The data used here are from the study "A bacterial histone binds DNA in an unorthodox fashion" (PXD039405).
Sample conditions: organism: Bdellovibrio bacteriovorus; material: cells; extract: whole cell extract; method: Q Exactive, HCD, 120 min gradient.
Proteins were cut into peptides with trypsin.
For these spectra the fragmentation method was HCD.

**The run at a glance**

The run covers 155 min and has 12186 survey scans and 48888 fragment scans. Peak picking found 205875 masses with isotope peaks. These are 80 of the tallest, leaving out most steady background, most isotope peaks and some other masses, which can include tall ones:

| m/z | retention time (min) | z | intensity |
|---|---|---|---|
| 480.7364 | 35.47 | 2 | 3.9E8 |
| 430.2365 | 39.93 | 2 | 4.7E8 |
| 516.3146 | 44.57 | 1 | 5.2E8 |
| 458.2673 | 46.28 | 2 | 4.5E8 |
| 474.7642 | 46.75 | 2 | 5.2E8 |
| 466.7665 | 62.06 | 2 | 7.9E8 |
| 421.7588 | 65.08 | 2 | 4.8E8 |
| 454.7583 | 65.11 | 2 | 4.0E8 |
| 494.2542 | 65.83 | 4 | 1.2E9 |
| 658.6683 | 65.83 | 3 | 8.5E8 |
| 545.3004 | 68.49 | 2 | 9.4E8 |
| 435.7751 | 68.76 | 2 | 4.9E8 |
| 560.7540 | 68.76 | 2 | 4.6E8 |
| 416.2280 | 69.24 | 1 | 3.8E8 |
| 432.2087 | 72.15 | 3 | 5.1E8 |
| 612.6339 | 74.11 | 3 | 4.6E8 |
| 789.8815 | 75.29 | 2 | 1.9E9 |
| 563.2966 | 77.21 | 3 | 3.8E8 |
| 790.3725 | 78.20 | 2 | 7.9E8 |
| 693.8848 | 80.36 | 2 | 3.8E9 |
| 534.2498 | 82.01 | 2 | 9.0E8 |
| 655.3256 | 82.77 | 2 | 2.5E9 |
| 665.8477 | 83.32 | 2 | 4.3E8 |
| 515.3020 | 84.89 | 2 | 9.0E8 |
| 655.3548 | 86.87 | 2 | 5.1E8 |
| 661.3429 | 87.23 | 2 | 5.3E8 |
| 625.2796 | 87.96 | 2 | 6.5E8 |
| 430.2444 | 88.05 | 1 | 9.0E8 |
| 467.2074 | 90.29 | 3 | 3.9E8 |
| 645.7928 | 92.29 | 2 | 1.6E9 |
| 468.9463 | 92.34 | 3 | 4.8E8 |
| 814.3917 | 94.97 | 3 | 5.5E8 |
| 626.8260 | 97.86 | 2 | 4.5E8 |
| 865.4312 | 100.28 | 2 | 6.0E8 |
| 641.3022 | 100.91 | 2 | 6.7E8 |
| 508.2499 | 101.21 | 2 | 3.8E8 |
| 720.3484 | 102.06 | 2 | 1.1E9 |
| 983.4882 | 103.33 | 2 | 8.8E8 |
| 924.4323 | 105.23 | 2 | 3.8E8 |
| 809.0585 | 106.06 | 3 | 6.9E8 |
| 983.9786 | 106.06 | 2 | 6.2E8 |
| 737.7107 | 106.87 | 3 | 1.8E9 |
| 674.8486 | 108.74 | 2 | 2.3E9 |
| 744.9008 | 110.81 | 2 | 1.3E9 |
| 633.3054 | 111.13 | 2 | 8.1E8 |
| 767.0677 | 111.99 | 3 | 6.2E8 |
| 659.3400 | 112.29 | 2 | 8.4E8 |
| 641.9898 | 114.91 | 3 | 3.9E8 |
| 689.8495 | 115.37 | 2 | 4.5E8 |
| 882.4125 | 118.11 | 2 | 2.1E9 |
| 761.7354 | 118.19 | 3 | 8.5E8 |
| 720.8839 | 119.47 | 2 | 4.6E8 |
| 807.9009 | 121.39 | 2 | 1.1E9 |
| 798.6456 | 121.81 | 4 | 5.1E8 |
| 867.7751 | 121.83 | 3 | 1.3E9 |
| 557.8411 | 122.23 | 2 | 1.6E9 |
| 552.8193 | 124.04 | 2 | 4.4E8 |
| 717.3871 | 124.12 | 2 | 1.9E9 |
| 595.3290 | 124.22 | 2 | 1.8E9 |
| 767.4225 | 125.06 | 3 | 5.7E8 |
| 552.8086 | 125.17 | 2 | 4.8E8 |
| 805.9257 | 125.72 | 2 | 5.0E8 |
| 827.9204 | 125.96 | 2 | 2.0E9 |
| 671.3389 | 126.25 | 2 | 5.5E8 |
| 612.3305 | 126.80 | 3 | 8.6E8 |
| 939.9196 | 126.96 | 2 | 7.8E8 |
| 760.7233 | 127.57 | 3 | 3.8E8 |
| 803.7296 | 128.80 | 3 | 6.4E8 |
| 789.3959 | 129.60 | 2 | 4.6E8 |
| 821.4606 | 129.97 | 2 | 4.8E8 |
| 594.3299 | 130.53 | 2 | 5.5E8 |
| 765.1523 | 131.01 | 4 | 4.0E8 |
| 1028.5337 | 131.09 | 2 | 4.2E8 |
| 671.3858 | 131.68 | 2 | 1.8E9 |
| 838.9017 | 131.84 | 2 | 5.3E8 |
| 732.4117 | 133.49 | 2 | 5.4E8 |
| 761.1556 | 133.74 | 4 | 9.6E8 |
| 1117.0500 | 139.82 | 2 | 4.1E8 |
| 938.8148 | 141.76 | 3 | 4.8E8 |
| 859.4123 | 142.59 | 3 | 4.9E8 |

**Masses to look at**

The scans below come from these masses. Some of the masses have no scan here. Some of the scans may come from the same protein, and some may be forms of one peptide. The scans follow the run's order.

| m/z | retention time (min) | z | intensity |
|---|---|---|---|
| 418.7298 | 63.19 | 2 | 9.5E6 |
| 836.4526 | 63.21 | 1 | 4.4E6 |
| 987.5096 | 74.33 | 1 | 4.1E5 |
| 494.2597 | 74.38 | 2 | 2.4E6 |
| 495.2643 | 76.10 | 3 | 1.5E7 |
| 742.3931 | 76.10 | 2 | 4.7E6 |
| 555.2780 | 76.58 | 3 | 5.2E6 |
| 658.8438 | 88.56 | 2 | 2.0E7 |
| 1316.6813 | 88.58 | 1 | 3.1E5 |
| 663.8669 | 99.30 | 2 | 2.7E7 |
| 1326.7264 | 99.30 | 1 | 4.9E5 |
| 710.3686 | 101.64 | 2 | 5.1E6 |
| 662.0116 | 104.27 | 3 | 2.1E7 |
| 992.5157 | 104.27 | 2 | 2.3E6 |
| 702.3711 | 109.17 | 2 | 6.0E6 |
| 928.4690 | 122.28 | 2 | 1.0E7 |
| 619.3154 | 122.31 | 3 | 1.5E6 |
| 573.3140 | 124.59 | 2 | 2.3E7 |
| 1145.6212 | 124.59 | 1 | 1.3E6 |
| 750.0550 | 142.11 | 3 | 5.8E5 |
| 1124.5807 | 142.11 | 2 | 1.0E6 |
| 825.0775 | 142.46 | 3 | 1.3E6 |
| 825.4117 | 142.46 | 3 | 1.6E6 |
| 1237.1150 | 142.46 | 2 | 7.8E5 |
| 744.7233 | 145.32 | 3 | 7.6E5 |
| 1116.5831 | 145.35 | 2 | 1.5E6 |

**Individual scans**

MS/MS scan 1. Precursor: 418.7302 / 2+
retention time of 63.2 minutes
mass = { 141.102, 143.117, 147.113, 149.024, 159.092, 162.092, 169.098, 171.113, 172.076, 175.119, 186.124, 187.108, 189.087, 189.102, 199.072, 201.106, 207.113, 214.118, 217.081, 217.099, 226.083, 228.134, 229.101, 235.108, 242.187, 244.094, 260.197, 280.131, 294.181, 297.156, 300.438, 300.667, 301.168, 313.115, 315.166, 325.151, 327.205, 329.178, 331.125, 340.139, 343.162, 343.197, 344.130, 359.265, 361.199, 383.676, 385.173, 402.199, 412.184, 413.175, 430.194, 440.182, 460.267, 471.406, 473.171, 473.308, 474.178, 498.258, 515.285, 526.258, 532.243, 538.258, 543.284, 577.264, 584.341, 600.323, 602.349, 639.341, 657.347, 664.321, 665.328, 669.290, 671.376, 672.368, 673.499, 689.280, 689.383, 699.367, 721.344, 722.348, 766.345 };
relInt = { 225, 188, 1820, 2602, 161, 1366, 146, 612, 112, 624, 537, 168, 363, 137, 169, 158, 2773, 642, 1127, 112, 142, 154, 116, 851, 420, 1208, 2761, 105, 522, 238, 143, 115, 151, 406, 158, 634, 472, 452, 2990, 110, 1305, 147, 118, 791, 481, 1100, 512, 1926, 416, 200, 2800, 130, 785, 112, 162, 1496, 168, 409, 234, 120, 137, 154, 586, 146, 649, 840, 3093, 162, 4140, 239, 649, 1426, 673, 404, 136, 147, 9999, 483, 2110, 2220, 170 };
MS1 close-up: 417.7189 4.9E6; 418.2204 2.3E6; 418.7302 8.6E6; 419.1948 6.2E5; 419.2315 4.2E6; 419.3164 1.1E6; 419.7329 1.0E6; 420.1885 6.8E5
Best hit: FSENVLK - 0.99
Protein: Peptidyl-dipeptidase (dcp, Q6MII6)
Peak assignments:
- y_1, 147.11
- a_2, 207.11
- b_2-H2O, 217.10
- b_2, 235.11
- y_2-H2O, 242.19
- y_2, 260.20
- internal SEN-H2O, 313.12
- internal ENV-H2O, 325.15
- internal NVL, 327.21
- internal SEN, 331.13
- internal ENV, 343.16
- y_3, 359.27
- internal SENV, 430.19
- y_4, 473.31
- b_5, 577.26
- y_5-H2O, 584.34
- y_5, 602.35
- y_6-H2O, 671.38
- y_6, 689.38
Probable co-eluting peptide: LGGM[Oxidation]VWR (2+), giving b_2 171.11, y_1 175.12, b_3 228.13, y_2 361.20, y_3 460.27, y_5 664.32, y_6 721.34

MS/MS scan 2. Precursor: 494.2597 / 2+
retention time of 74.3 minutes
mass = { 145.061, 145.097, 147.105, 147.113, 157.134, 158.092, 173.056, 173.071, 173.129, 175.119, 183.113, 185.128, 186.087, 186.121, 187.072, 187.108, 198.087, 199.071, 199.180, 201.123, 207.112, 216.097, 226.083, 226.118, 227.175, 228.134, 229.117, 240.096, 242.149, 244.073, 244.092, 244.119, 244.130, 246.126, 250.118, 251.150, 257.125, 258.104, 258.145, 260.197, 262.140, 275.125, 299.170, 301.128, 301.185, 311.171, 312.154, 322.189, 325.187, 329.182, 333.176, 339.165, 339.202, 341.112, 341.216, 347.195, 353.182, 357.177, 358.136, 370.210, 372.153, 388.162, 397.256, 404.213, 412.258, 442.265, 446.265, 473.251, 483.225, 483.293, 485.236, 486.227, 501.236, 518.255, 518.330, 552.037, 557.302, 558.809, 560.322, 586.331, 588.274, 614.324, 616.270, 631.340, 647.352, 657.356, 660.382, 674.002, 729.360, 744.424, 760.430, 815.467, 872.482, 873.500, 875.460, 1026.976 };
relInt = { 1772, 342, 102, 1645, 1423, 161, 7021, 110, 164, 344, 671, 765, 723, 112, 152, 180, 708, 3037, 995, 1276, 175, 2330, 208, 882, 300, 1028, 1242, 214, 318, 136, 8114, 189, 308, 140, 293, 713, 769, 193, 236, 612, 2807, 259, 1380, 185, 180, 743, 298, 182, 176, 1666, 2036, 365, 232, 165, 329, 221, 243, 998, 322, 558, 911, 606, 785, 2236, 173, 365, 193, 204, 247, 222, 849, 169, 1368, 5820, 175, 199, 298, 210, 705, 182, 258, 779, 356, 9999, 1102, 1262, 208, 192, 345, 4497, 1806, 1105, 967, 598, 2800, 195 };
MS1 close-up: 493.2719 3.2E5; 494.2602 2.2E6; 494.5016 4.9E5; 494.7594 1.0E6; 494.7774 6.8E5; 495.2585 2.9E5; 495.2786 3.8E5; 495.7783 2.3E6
Best hit: N[Deamidated]GALLNAADK - 0.99
Protein: Peptidyl-dipeptidase (dcp, Q6MII6)
Peak assignments:
- a_2, 145.06
- y_1, 147.11
- internal AL-CO, 157.13
- internal NA-CO, 158.09
- b_2, 173.06
- internal AL, 185.13
- internal NA, 186.09
- internal AD, 187.07
- internal LL-CO, 199.18
- a_3, 216.10
- b_3-H2O, 226.08
- internal LL, 227.18
- internal LN, 228.13
- internal GAL, 242.15
- b_3, 244.09
- y_2-H2O, 244.13
- internal NAA, 257.13
- y_2, 262.14
- internal LNA, 299.17
- a_4, 329.18
- y_3, 333.18
- b_4-H2O, 339.17
- internal LLN, 341.22
- b_4, 357.18
- internal LNAA, 370.21
- internal NAAD, 372.15
- y_4, 404.21
- internal ALLN, 412.26
- y_5, 518.26
- y_6, 631.34
- y_7, 744.42
- y_8, 815.47
- y_9, 872.48

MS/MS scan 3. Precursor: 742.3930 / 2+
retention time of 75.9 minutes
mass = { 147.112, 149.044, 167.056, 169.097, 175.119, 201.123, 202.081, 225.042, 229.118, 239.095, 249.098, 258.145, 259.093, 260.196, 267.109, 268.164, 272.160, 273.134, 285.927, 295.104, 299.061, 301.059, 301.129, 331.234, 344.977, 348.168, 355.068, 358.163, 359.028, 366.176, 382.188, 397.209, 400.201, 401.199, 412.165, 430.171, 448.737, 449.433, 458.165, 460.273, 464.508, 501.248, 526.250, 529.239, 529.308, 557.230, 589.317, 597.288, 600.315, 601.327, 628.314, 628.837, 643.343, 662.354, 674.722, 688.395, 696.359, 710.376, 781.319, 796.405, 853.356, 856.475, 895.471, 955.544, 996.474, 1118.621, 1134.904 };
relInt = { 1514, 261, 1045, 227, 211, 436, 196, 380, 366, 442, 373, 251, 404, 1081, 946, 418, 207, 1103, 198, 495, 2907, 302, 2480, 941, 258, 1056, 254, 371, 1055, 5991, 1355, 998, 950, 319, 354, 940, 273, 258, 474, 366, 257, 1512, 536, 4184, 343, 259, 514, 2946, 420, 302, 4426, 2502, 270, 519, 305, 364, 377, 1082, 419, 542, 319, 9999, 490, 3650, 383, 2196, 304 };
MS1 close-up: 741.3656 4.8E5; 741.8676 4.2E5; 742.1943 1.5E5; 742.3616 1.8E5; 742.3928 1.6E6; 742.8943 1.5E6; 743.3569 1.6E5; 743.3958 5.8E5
Best hit: VEHYVPAVEEAIK - 0.99
Protein: Peptidyl-dipeptidase (dcp, Q6MII6)
Peak assignments:
- y_1, 147.11
- internal PA, 169.10
- a_2, 201.12
- b_2, 229.12
- internal EH-H2O, 249.10
- internal EE, 259.09
- y_2, 260.20
- internal EH, 267.11
- internal VPA, 268.16
- internal HY-CO, 273.13
- internal HY, 301.13
- y_3, 331.23
- b_3-H2O, 348.17
- internal VEE, 358.16
- b_3, 366.18
- internal PAVE, 397.21
- internal EHY, 430.17
- y_4, 460.27
- a_4, 501.25
- internal PAVEE, 526.25
- b_4, 529.24
- y_5, 589.32
- internal PAVEEA, 597.29
- y_8, 856.48
- b_8, 895.47
- y_9, 955.54

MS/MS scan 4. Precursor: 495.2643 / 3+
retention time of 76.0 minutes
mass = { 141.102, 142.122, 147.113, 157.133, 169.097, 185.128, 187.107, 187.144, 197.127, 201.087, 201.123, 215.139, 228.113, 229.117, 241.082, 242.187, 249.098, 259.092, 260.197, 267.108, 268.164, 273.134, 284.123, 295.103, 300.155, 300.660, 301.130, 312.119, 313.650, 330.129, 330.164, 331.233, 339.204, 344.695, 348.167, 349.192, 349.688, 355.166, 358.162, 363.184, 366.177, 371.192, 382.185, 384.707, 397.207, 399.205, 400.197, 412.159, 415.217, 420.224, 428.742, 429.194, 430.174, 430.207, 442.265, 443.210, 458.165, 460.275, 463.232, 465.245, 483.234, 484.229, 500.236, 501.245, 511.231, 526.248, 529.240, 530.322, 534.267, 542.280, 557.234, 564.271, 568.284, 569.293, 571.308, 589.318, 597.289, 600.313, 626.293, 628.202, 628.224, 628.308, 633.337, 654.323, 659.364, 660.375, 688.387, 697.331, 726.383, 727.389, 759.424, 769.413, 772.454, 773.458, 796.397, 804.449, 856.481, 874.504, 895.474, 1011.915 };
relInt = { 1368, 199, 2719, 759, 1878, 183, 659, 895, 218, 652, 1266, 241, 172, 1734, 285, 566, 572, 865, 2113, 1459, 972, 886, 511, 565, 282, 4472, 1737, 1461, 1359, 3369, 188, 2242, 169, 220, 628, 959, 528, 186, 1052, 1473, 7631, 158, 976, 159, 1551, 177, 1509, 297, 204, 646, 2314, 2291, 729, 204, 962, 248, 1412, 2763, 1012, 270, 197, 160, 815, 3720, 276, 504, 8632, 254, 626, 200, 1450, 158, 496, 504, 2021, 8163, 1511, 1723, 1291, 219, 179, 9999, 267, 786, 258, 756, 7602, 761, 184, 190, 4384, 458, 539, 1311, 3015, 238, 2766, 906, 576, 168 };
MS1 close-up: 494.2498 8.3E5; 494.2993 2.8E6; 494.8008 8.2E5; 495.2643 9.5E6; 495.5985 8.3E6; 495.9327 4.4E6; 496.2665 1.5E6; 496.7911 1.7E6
Same neutral mass as scan 3, in a different charge state and at about the same time. Shared peaks include scan 3's b_4, b_8, y_1, y_2, y_3, y_4, y_5 and y_8.
Best hit: VEHYVPAVEEAIK - 0.99
Protein: Peptidyl-dipeptidase (dcp, Q6MII6)
Peak assignments:
- internal PA-CO, 141.10
- y_1, 147.11
- internal AI-CO, 157.13
- internal PA, 169.10
- internal AI, 185.13
- internal VP, 197.13
- internal EA, 201.09
- a_2, 201.12
- b_2, 229.12
- internal EE-H2O, 241.08
- y_2-H2O, 242.19
- internal EH-H2O, 249.10
- internal EE, 259.09
- y_2, 260.20
- internal EH, 267.11
- internal VPA, 268.16
- internal HY-CO, 273.13
- internal AVE, 300.16
- internal HY, 301.13
- internal EEA-H2O, 312.12
- internal EEA, 330.13
- y_3, 331.23
- y_6++, 344.70
- b_3-H2O, 348.17
- internal VEE, 358.16
- b_6++, 363.18
- b_3, 366.18
- internal PAVE, 397.21
- internal HYV, 400.20
- internal EHY-H2O, 412.16
- y_8-NH3++, 420.22
- y_8++, 428.74
- internal AVEE, 429.19
- internal EHY, 430.17
- y_4-H2O, 442.27
- internal EEAI, 443.21
- y_4, 460.28
- a_4, 501.25
- b_4-H2O, 511.23
- internal PAVEE, 526.25
- b_4, 529.24
- y_5-H2O, 571.31
- y_5, 589.32
- internal PAVEEA, 597.29
- a_5, 600.31
- b_5, 628.31
- y_6, 688.39
- y_7, 759.42
- b_7, 796.40
- y_8, 856.48
- b_8, 895.47

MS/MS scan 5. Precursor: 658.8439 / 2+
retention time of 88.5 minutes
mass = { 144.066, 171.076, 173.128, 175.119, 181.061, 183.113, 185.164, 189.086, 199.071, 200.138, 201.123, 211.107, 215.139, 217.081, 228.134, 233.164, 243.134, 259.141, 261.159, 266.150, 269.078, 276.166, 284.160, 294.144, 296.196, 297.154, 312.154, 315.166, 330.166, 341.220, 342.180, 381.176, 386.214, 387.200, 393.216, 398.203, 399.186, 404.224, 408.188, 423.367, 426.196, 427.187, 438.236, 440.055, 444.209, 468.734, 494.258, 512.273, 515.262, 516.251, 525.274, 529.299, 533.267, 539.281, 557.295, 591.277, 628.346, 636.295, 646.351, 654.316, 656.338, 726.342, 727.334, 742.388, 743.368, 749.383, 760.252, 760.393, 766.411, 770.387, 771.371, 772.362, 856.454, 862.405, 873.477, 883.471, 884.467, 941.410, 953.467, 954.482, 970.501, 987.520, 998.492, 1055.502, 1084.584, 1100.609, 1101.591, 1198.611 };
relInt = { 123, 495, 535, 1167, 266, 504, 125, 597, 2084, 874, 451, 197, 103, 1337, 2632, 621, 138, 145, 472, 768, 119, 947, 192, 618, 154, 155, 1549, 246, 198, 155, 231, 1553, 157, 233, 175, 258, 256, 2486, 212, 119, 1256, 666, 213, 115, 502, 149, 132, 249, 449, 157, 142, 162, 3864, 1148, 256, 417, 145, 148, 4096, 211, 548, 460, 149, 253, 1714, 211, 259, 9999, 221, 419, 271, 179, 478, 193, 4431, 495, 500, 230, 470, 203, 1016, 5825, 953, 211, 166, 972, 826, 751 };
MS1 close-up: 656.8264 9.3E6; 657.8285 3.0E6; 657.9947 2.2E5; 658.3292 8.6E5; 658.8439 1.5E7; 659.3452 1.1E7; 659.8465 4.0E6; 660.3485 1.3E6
Best hit: ESLNLNLEQTR - 0.99
Protein: Peptidyl-dipeptidase (dcp, Q6MII6)
Peak assignments:
- internal SL-CO, 173.13
- y_1, 175.12
- internal SL-H2O, 183.11
- a_2, 189.09
- b_2-H2O, 199.07
- internal LN-CO, 200.14
- internal SL, 201.12
- internal LE-CO, 215.14
- b_2, 217.08
- internal LN, 228.13
- internal LE, 243.13
- y_2-NH3, 259.14
- y_2, 276.17
- b_3-H2O, 312.15
- y_5-NH3++, 315.17
- b_3, 330.17
- internal LNL, 341.22
- y_3-H2O, 386.21
- y_3-NH3, 387.20
- y_3, 404.22
- b_4-H2O, 426.20
- b_4, 444.21
- y_4-H2O, 515.26
- a_5, 529.30
- y_4, 533.27
- b_5-H2O, 539.28
- b_5, 557.30
- y_5-H2O, 628.35
- y_5, 646.35
- y_6-H2O, 742.39
- y_6-NH3, 743.37
- y_6, 760.39
- b_7-H2O, 766.41
- y_7-NH3, 856.45
- y_7, 873.48
- y_8-NH3, 970.50
- y_8, 987.52
- y_9, 1100.61

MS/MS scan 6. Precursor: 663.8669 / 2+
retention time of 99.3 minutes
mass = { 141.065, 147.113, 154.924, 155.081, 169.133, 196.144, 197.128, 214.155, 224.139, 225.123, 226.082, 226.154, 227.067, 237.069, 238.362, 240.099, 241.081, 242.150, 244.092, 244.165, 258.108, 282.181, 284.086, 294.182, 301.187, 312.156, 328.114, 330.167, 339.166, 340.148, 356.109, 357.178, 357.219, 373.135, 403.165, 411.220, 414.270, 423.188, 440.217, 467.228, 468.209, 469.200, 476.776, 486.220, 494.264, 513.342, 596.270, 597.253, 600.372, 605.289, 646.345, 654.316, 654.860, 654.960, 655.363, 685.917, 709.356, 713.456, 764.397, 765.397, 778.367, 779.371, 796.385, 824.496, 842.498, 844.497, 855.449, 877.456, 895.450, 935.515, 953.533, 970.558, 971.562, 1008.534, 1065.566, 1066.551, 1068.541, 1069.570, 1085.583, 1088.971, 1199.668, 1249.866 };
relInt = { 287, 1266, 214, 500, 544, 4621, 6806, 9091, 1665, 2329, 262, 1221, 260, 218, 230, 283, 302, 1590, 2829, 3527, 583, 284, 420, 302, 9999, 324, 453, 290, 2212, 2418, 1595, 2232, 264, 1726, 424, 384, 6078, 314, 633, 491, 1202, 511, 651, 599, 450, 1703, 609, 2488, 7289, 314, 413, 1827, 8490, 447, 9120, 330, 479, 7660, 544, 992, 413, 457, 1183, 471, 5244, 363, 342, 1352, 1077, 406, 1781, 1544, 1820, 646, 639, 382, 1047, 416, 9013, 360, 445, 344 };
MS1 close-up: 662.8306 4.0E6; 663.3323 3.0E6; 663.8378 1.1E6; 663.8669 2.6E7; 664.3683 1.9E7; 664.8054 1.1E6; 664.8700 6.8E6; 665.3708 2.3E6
Best hit: QIDQELSVLGPK - 0.99
Protein: Peptidyl-dipeptidase (dcp, Q6MII6)
Peak assignments:
- y_1, 147.11
- internal GP, 155.08
- a_2, 214.16
- b_2-H2O, 224.14
- b_2-NH3, 225.12
- y_2-H2O, 226.15
- internal QE-H2O, 240.10
- b_2, 242.15
- internal DQ, 244.09
- y_2, 244.17
- internal QE, 258.11
- y_3, 301.19
- internal ELS-H2O, 312.16
- internal ELS, 330.17
- b_3-H2O, 339.17
- b_3-NH3, 340.15
- b_3, 357.18
- internal DQE, 373.14
- y_4, 414.27
- b_4-H2O, 467.23
- b_4-NH3, 468.21
- y_9-H2O++, 476.78
- internal IDQE, 486.22
- y_5, 513.34
- b_5-H2O, 596.27
- b_5-NH3, 597.25
- y_6, 600.37
- precursor-H2O++, 654.86
- precursor-H2O++ M+1, 655.36
- b_6-H2O, 709.36
- y_7, 713.46
- b_7-H2O, 796.39
- y_8, 842.50
- b_8-H2O, 895.45
- y_9-NH3, 953.53
- y_9, 970.56
- y_9 M+1, 971.56
- b_9-H2O, 1008.53
- b_10-H2O, 1065.57
- b_10-NH3, 1066.55
- y_10, 1085.58

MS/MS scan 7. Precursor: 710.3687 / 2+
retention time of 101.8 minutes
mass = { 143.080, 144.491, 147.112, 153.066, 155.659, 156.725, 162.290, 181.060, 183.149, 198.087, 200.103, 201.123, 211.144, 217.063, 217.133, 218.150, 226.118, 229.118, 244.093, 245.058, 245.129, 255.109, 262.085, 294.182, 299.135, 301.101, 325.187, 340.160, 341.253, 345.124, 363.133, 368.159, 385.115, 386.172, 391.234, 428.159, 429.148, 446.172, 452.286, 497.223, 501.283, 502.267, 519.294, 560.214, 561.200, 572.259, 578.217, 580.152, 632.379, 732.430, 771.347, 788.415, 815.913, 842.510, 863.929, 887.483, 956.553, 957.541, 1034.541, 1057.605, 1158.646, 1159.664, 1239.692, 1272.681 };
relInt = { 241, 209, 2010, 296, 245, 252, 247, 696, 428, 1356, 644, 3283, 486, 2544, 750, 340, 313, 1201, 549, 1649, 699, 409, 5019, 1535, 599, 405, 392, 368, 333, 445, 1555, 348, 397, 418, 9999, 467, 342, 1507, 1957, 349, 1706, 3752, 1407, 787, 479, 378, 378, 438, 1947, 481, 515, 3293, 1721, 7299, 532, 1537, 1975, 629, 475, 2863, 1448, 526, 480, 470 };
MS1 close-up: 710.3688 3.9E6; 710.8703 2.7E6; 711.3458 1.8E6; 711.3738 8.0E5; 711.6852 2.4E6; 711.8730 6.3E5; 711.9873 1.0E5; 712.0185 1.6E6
Best hit: M[Oxidation]NTTNPLLQPFK - 0.99
Protein: Peptidyl-dipeptidase (dcp, Q6MII6)
Peak assignments:
- y_1, 147.11
- internal PL-CO, 183.15
- b_2-CH4SO, 198.09
- internal PL, 211.14
- internal PF-CO, 217.13
- internal QP, 226.12
- b_2-NH3, 245.06
- internal PF, 245.13
- b_2, 262.09
- y_2, 294.18
- b_3-CH4SO, 299.14
- internal NPL, 325.19
- b_3-H2O, 345.12
- b_3, 363.13
- y_3, 391.23
- b_4-H2O, 446.17
- internal PLLQ, 452.29
- y_4-H2O, 501.28
- y_4-NH3, 502.27
- y_4, 519.29
- b_5-H2O, 560.21
- b_5-NH3, 561.20
- b_5, 578.22
- y_5, 632.38
- b_7-NH3, 771.35
- y_7, 842.51
- y_8, 956.55
- y_9, 1057.61
- y_10, 1158.65
- y_11, 1272.68

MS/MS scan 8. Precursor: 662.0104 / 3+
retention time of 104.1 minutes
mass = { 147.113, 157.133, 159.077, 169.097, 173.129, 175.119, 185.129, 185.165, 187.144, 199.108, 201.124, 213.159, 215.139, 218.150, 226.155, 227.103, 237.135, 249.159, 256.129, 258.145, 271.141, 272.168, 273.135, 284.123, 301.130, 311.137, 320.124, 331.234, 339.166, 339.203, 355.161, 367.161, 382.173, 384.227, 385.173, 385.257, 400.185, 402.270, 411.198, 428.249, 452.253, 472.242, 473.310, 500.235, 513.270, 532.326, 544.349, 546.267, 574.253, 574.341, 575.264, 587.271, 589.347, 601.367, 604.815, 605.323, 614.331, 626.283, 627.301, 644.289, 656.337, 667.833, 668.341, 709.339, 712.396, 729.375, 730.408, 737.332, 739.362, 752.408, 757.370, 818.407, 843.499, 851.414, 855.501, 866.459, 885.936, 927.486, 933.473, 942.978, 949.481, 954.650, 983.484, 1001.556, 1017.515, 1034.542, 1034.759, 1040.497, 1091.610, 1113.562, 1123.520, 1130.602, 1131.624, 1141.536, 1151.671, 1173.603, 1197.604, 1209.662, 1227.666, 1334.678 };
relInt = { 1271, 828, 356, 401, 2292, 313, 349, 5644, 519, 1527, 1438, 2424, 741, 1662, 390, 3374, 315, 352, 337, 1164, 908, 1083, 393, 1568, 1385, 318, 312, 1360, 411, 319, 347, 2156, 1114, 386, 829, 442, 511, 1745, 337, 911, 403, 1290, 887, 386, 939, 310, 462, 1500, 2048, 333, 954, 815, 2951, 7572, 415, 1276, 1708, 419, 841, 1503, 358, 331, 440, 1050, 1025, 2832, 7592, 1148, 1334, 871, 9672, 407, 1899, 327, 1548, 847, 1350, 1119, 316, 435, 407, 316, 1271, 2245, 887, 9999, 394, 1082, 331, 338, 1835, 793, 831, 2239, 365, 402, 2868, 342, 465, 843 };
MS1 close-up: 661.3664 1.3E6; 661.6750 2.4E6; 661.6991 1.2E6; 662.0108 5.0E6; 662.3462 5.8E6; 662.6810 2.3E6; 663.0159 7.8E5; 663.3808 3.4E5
Best hit: KEDVDGLPEGTLEGAAALAK - 0.99
Protein: Peptidyl-dipeptidase (dcp, Q6MII6)
Peak assignments:
- y_1, 147.11
- internal AL-CO, 157.13
- internal GT, 159.08
- internal AL, 185.13
- internal TL-CO, 187.14
- internal PE-CO, 199.11
- y_2-NH3, 201.12
- internal TL, 215.14
- y_2, 218.15
- internal PE, 227.10
- b_2, 258.15
- internal GAAA, 271.14
- internal PEG, 284.12
- y_3, 331.23
- b_3-H2O, 355.16
- internal PEGT, 385.17
- y_4, 402.27
- b_4, 472.24
- y_5, 473.31
- y_6, 544.35
- b_5, 587.27
- y_7, 601.37
- y_13-H2O++, 605.32
- y_13++, 614.33
- b_6-H2O, 626.28
- internal PEGTLE, 627.30
- b_6, 644.29
- precursor-NH3+++, 656.34
- y_8-H2O, 712.40
- a_7, 729.38
- y_8, 730.41
- b_7-H2O, 739.36
- b_7, 757.37
- b_17-H2O++, 818.41
- y_9, 843.50
- b_9, 983.48
- y_11, 1001.56
- b_10, 1040.50
- y_12-NH3, 1113.56
- b_11-H2O, 1123.52
- y_12, 1130.60
- b_11, 1141.54
- y_13-H2O, 1209.66
- y_13, 1227.67

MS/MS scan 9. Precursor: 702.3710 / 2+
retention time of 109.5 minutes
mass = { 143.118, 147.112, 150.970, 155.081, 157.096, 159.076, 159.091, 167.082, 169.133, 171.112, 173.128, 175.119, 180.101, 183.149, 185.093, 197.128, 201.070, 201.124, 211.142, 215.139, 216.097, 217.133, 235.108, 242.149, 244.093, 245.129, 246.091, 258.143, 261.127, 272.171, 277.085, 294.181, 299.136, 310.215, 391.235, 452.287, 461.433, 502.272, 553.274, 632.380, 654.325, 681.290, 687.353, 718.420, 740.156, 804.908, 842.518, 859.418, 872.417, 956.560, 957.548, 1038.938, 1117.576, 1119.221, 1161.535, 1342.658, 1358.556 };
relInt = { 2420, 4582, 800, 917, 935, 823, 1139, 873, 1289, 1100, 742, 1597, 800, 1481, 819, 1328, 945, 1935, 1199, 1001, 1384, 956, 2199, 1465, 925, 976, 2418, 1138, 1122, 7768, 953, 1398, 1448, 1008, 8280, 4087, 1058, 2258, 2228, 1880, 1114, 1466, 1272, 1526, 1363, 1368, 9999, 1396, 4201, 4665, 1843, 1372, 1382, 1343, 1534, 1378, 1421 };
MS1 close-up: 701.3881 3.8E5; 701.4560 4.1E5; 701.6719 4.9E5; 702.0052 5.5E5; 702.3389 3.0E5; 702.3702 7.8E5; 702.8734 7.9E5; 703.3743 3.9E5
Relative to scan 7, this peptide measures about 16.00 Da lighter. The peaks in common include that scan's y_1, y_2, y_3, y_5, y_7 and y_8. Moved by the same mass: that scan's b_2 to 246.09.
Best hit: MNTTNPLLQPFK - 0.99
Protein: Peptidyl-dipeptidase (dcp, Q6MII6)
Peak assignments:
- y_1, 147.11
- b_2, 246.09
- y_2, 294.18
- y_3, 391.24
- internal PLLQ, 452.29
- y_4-NH3, 502.27
- y_5, 632.38
- y_7, 842.52
- y_8, 956.56

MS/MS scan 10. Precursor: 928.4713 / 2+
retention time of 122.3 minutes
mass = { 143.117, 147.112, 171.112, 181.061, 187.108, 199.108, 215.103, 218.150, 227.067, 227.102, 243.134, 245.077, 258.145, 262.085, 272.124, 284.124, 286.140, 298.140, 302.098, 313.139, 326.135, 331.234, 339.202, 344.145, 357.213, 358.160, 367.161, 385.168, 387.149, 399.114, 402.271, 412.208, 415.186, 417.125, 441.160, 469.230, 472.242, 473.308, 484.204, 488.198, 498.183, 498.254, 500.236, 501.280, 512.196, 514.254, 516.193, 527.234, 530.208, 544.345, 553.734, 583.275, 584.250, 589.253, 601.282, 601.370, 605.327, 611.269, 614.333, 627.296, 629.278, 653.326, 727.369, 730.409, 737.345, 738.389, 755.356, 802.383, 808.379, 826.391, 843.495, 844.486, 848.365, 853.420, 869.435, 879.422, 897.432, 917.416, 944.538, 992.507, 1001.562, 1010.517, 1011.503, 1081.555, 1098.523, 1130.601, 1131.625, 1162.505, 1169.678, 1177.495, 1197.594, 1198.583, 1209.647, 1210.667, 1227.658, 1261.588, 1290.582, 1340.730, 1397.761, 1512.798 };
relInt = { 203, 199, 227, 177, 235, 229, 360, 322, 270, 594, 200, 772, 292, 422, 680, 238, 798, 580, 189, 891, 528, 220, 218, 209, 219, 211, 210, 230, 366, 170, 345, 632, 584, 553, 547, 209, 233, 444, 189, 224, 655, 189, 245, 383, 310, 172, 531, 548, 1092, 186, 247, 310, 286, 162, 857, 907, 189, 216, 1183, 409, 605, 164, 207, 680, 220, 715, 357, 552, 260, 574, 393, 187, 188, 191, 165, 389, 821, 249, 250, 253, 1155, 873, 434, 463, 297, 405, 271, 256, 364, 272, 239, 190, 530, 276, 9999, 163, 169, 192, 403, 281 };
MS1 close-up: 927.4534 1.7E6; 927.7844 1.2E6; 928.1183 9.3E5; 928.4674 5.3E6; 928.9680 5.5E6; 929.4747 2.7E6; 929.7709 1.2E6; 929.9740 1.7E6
Against scan 8, this peptide measures about 128.08 Da lighter. Shared peaks include scan 8's y_6, y_7, y_8, y_9, y_11, y_12, y_13 and y_13++. Moved by the same mass: scan 8's b_7 to 629.28 (b_6 here).
Best hit: EDVDGLPEGTLEGAAALAK - 0.99
Protein: Peptidyl-dipeptidase (dcp, Q6MII6)
Peak assignments:
- internal GL-CO, 143.12
- y_1, 147.11
- internal GL, 171.11
- internal DV-CO, 187.11
- internal PE-CO, 199.11
- internal DV, 215.10
- y_2, 218.15
- b_2-H2O, 227.07
- internal PE, 227.10
- internal LE, 243.13
- b_2, 245.08
- internal VDG, 272.12
- internal PEG, 284.12
- internal DGL, 286.14
- b_3-H2O, 326.14
- y_3, 331.23
- b_3, 344.15
- internal PEGT, 385.17
- internal DVDG, 387.15
- y_4, 402.27
- b_4-H2O, 441.16
- y_5, 473.31
- a_5, 488.20
- b_5-H2O, 498.18
- internal PEGTL, 498.25
- y_11++, 501.28
- b_5, 516.19
- y_6, 544.35
- a_6, 601.28
- y_7, 601.37
- y_13-H2O++, 605.33
- b_6-H2O, 611.27
- y_13++, 614.33
- internal PEGTLE, 627.30
- b_6, 629.28
- y_8, 730.41
- y_9, 843.50
- y_10, 944.54
- y_11, 1001.56
- y_12, 1130.60
- y_13-H2O, 1209.65
- y_13, 1227.66
- y_14, 1340.73
- y_15, 1397.76
- y_16, 1512.80

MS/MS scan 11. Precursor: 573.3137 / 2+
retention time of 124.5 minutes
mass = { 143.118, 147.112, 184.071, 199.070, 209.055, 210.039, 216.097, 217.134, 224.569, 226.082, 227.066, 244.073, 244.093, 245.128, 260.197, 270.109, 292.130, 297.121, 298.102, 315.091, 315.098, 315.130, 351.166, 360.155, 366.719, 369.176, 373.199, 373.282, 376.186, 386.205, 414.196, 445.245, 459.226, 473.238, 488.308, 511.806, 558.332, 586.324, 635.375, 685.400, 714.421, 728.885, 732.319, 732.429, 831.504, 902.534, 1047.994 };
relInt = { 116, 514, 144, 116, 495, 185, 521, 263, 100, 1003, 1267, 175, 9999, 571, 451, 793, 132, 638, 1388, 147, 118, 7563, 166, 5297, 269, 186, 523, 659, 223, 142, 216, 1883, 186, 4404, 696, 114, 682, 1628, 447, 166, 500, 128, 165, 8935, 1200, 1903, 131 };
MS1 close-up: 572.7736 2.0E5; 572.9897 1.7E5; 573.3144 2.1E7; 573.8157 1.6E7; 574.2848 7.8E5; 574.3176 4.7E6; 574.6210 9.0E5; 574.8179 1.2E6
Best hit: DQAVPFDLIK - 0.99
Protein: Peptidyl-dipeptidase (dcp, Q6MII6)
Peak assignments:
- y_1, 147.11
- a_2, 216.10
- internal PF-CO, 217.13
- b_2-H2O, 226.08
- b_2-NH3, 227.07
- b_2, 244.09
- internal PF, 245.13
- y_2, 260.20
- b_3-H2O, 297.12
- b_3-NH3, 298.10
- b_3, 315.13
- internal PFD, 360.16
- y_6++, 366.72
- y_3, 373.28
- internal FDL, 376.19
- a_4, 386.21
- b_4, 414.20
- internal VPFD, 459.23
- internal PFDL, 473.24
- y_4, 488.31
- internal PFDLI, 586.32
- y_5, 635.38
- y_6-H2O, 714.42
- y_6, 732.43
- y_7, 831.50
- y_8, 902.53

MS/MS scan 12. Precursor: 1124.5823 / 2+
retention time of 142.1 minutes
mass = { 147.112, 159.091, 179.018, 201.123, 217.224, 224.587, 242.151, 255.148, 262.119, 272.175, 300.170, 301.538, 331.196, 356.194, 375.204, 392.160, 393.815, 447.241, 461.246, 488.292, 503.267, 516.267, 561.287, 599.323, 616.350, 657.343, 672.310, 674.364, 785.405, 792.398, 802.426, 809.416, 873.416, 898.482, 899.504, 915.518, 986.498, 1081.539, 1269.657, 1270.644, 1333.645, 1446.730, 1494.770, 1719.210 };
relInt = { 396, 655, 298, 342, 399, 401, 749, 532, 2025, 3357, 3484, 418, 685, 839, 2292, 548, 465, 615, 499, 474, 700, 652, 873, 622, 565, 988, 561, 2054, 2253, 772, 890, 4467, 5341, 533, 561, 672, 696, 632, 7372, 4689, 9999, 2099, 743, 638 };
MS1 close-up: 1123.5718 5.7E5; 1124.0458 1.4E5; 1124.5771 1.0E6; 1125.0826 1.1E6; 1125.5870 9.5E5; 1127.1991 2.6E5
Best hit: WIFNLQIPSYLPFM[Oxidation]TYAK - 0.99
Protein: Peptidyl-dipeptidase (dcp, Q6MII6)
Peak assignments:
- y_1, 147.11
- immonium W, 159.09
- y_2-NH3, 201.12
- internal LQ, 242.15
- internal FN, 262.12
- a_2, 272.18
- b_2, 300.17
- internal NLQ, 356.19
- internal IFN, 375.20
- internal PFM[Oxidation], 392.16
- b_3, 447.24
- b_4, 561.29
- b_5-NH3, 657.34
- b_5, 674.36
- b_6-NH3, 785.41
- b_6, 802.43
- y_7-CH4SO, 809.42
- y_7, 873.42
- b_7-NH3, 898.48
- y_8, 986.50
- y_11-CH4SO, 1269.66
- y_11, 1333.65
- y_12, 1446.73

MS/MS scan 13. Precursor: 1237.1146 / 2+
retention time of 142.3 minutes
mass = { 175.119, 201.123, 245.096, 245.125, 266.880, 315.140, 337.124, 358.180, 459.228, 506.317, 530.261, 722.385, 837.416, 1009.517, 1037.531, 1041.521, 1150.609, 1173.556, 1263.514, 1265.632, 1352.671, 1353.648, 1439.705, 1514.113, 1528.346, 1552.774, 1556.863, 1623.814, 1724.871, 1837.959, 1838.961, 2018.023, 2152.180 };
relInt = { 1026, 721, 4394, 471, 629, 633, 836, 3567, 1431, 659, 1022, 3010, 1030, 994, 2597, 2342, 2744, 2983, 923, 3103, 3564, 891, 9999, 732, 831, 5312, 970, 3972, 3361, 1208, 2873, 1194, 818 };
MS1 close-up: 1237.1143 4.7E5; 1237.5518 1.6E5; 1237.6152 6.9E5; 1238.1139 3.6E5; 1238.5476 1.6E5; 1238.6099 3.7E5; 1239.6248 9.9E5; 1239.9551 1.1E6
Best hit: DIYPM[Oxidation]LTALSSDISLDSEIFAR - 0.99
Protein: Peptidyl-dipeptidase (dcp, Q6MII6)
Peak assignments:
- y_1, 175.12
- a_2, 201.12
- internal PM[Oxidation], 245.10
- internal PM[Oxidation]L, 358.18
- internal PM[Oxidation]LT, 459.23
- y_4, 506.32
- internal PM[Oxidation]LTA, 530.26
- y_6, 722.39
- y_7, 837.42
- y_9, 1037.53
- y_19++, 1041.52
- y_10, 1150.61
- y_11, 1265.63
- y_12, 1352.67
- y_13, 1439.71
- y_14, 1552.77
- y_15, 1623.81
- y_16, 1724.87
- y_17, 1837.96

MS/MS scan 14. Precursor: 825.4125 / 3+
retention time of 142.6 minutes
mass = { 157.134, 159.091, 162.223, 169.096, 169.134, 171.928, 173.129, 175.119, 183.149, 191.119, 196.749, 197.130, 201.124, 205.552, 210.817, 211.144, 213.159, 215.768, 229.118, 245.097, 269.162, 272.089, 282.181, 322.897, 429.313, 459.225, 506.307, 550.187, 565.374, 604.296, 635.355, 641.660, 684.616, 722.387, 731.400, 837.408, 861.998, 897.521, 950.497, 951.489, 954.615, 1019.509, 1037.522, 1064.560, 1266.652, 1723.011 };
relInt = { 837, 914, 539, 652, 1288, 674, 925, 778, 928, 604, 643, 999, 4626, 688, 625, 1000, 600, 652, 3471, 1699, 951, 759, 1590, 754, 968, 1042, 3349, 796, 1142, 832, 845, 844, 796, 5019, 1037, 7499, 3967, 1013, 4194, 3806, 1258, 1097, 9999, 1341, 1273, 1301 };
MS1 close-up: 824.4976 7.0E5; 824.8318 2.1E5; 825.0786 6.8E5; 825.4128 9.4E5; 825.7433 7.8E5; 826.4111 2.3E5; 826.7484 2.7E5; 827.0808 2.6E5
Best hit: DIYPM[Oxidation]LTALSSDISLDSEIFAR with an M+1 precursor - 0.90
Protein: Peptidyl-dipeptidase (dcp, Q6MII6)
Peak assignments:
- y_1, 175.12
- a_2, 201.12
- b_2, 229.12
- internal PM[Oxidation], 245.10
- internal PM[Oxidation]LT, 459.23
- y_4, 506.31
- y_5, 635.36
- y_6, 722.39
- y_7, 837.41
- y_8, 950.50
- y_9-H2O, 1019.51
- y_9, 1037.52

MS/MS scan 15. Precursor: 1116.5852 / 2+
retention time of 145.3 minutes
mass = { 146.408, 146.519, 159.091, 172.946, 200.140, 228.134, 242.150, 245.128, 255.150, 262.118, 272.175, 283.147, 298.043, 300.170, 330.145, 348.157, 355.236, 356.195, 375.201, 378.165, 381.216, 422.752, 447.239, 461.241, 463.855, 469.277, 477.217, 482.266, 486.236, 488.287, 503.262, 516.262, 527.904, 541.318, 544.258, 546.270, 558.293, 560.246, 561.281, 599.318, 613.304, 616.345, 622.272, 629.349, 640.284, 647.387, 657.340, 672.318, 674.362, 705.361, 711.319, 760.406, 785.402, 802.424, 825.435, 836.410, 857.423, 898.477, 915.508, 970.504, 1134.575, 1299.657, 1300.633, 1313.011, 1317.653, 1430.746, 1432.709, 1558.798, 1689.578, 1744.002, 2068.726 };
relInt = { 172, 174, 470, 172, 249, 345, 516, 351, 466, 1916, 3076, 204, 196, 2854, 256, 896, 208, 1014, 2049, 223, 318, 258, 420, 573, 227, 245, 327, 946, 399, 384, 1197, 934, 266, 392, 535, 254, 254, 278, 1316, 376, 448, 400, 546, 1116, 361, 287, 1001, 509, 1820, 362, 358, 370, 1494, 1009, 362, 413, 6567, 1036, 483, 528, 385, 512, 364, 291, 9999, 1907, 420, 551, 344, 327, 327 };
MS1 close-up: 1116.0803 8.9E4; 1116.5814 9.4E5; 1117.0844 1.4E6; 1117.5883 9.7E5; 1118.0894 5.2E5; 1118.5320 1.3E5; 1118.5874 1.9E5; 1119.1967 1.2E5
Relative to scan 12, this peptide measures about 15.99 Da lighter. Recurring here: that scan's b_2, b_3, b_4, b_5 and b_6. Moved by the same mass: scan 12's y_7 to 857.42, y_8 to 970.50, y_11 to 1317.65, y_12 to 1430.75.
Best hit: WIFNLQIPSYLPFMTYAK - 0.99
Protein: Peptidyl-dipeptidase (dcp, Q6MII6)
Peak assignments:
- immonium W, 159.09
- y_2-H2O, 200.14
- internal NL, 228.13
- internal LQ, 242.15
- internal PF, 245.13
- internal FN, 262.12
- a_2, 272.18
- b_2, 300.17
- internal PSY-H2O, 330.15
- internal PSY, 348.16
- internal LQI, 355.24
- internal NLQ, 356.20
- internal IFN, 375.20
- y_3, 381.22
- b_3, 447.24
- internal IPSY, 461.24
- internal NLQI, 469.28
- internal PFMT, 477.22
- y_4, 482.27
- internal IFNL, 488.29
- internal FNLQ, 503.26
- b_4-NH3, 544.26
- internal PSYLP, 558.29
- b_4, 561.28
- y_5, 613.30
- internal PFMTY, 640.28
- b_5-NH3, 657.34
- b_5, 674.36
- internal PSYLPF, 705.36
- internal PFMTYA, 711.32
- b_6-NH3, 785.40
- b_6, 802.42
- y_7, 857.42
- b_7-NH3, 898.48
- b_7, 915.51
- y_8, 970.50
- y_11-NH3, 1300.63
- y_11, 1317.65
- y_12, 1430.75
- y_13, 1558.80

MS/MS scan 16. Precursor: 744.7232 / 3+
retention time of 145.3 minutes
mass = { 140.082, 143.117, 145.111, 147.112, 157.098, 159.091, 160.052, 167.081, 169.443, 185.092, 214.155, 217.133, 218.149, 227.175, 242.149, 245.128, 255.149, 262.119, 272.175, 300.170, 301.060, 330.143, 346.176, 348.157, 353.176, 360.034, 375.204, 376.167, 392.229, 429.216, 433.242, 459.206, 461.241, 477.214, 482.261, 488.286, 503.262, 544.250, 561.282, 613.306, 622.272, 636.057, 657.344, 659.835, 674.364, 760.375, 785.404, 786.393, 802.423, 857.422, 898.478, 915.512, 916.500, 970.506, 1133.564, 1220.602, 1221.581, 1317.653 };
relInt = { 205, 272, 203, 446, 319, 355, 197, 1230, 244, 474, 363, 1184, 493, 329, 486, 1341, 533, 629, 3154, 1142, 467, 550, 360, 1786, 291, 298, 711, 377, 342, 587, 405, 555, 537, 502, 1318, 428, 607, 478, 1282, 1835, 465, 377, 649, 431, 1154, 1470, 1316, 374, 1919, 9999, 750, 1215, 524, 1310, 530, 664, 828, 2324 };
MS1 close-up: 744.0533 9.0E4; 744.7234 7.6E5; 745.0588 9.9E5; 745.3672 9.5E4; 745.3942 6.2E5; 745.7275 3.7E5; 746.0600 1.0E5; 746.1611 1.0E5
The same neutral mass as scan 15, at another charge and at about the same time. The peaks in common include that scan's b_5, b_6, b_7, y_4, y_5, y_7, y_8 and y_11.
Best hit: WIFNLQIPSYLPFMTYAK - 0.99
Protein: Peptidyl-dipeptidase (dcp, Q6MII6)
Peak assignments:
- y_1, 147.11
- internal PS-CO, 157.10
- immonium W, 159.09
- internal PS-H2O, 167.08
- internal PS, 185.09
- internal LQ-CO, 214.16
- internal PF-CO, 217.13
- y_2, 218.15
- internal LQ, 242.15
- internal PF, 245.13
- internal FN, 262.12
- a_2, 272.18
- b_2, 300.17
- internal PSY-H2O, 330.14
- internal PSY, 348.16
- internal IFN, 375.20
- internal PFM, 376.17
- y_7++, 429.22
- internal IPSY, 461.24
- internal PFMT, 477.21
- y_4, 482.26
- internal IFNL, 488.29
- internal FNLQ, 503.26
- b_4-NH3, 544.25
- b_4, 561.28
- y_5, 613.31
- b_5-NH3, 657.34
- b_5, 674.36
- y_6, 760.38
- b_6-NH3, 785.40
- b_6, 802.42
- y_7, 857.42
- b_7-NH3, 898.48
- b_7, 915.51
- y_8, 970.51
- y_9, 1133.56
- y_10, 1220.60
- y_11, 1317.65

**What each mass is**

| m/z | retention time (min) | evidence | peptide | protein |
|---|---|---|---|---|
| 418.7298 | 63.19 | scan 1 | FSENVLK | dcp |
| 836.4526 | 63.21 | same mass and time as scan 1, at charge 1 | FSENVLK | dcp |
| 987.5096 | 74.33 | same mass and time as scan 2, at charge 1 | N[Deamidated]GALLNAADK | dcp |
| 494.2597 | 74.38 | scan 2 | N[Deamidated]GALLNAADK | dcp |
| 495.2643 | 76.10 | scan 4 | VEHYVPAVEEAIK | dcp |
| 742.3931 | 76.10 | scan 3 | VEHYVPAVEEAIK | dcp |
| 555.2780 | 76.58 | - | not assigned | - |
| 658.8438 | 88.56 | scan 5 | ESLNLNLEQTR | dcp |
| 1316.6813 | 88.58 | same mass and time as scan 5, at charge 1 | ESLNLNLEQTR | dcp |
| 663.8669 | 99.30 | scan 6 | QIDQELSVLGPK | dcp |
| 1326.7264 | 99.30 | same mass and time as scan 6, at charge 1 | QIDQELSVLGPK | dcp |
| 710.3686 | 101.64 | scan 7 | M[Oxidation]NTTNPLLQPFK | dcp |
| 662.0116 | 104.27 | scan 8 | KEDVDGLPEGTLEGAAALAK | dcp |
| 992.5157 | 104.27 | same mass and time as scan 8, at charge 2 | KEDVDGLPEGTLEGAAALAK | dcp |
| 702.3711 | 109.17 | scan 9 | MNTTNPLLQPFK | dcp |
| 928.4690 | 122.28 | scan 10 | EDVDGLPEGTLEGAAALAK | dcp |
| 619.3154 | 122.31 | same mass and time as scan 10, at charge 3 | EDVDGLPEGTLEGAAALAK | dcp |
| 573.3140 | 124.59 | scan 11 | DQAVPFDLIK | dcp |
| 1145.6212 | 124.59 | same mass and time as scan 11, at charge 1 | DQAVPFDLIK | dcp |
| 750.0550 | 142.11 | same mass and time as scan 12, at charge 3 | WIFNLQIPSYLPFM[Oxidation]TYAK | dcp |
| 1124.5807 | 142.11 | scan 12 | WIFNLQIPSYLPFM[Oxidation]TYAK | dcp |
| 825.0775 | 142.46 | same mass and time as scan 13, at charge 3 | DIYPM[Oxidation]LTALSSDISLDSEIFAR | dcp |
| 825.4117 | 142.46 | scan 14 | DIYPM[Oxidation]LTALSSDISLDSEIFAR with an M+1 precursor | dcp |
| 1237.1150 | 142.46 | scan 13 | DIYPM[Oxidation]LTALSSDISLDSEIFAR | dcp |
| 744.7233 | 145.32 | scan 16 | WIFNLQIPSYLPFMTYAK | dcp |
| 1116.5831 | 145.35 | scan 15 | WIFNLQIPSYLPFMTYAK | dcp |

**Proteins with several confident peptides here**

- Scans 1, 2, 3, 4, 5, 6, 7, 8, 9, 10, 11, 12, 13, 14, 15 and 16: 11 peptides of Peptidyl-dipeptidase (dcp, Q6MII6). These scans cover residues 1-12, 15-37, 94-115, 124-134, 146-155, 160-178, 190-209 and 217-234 of its 679 residues.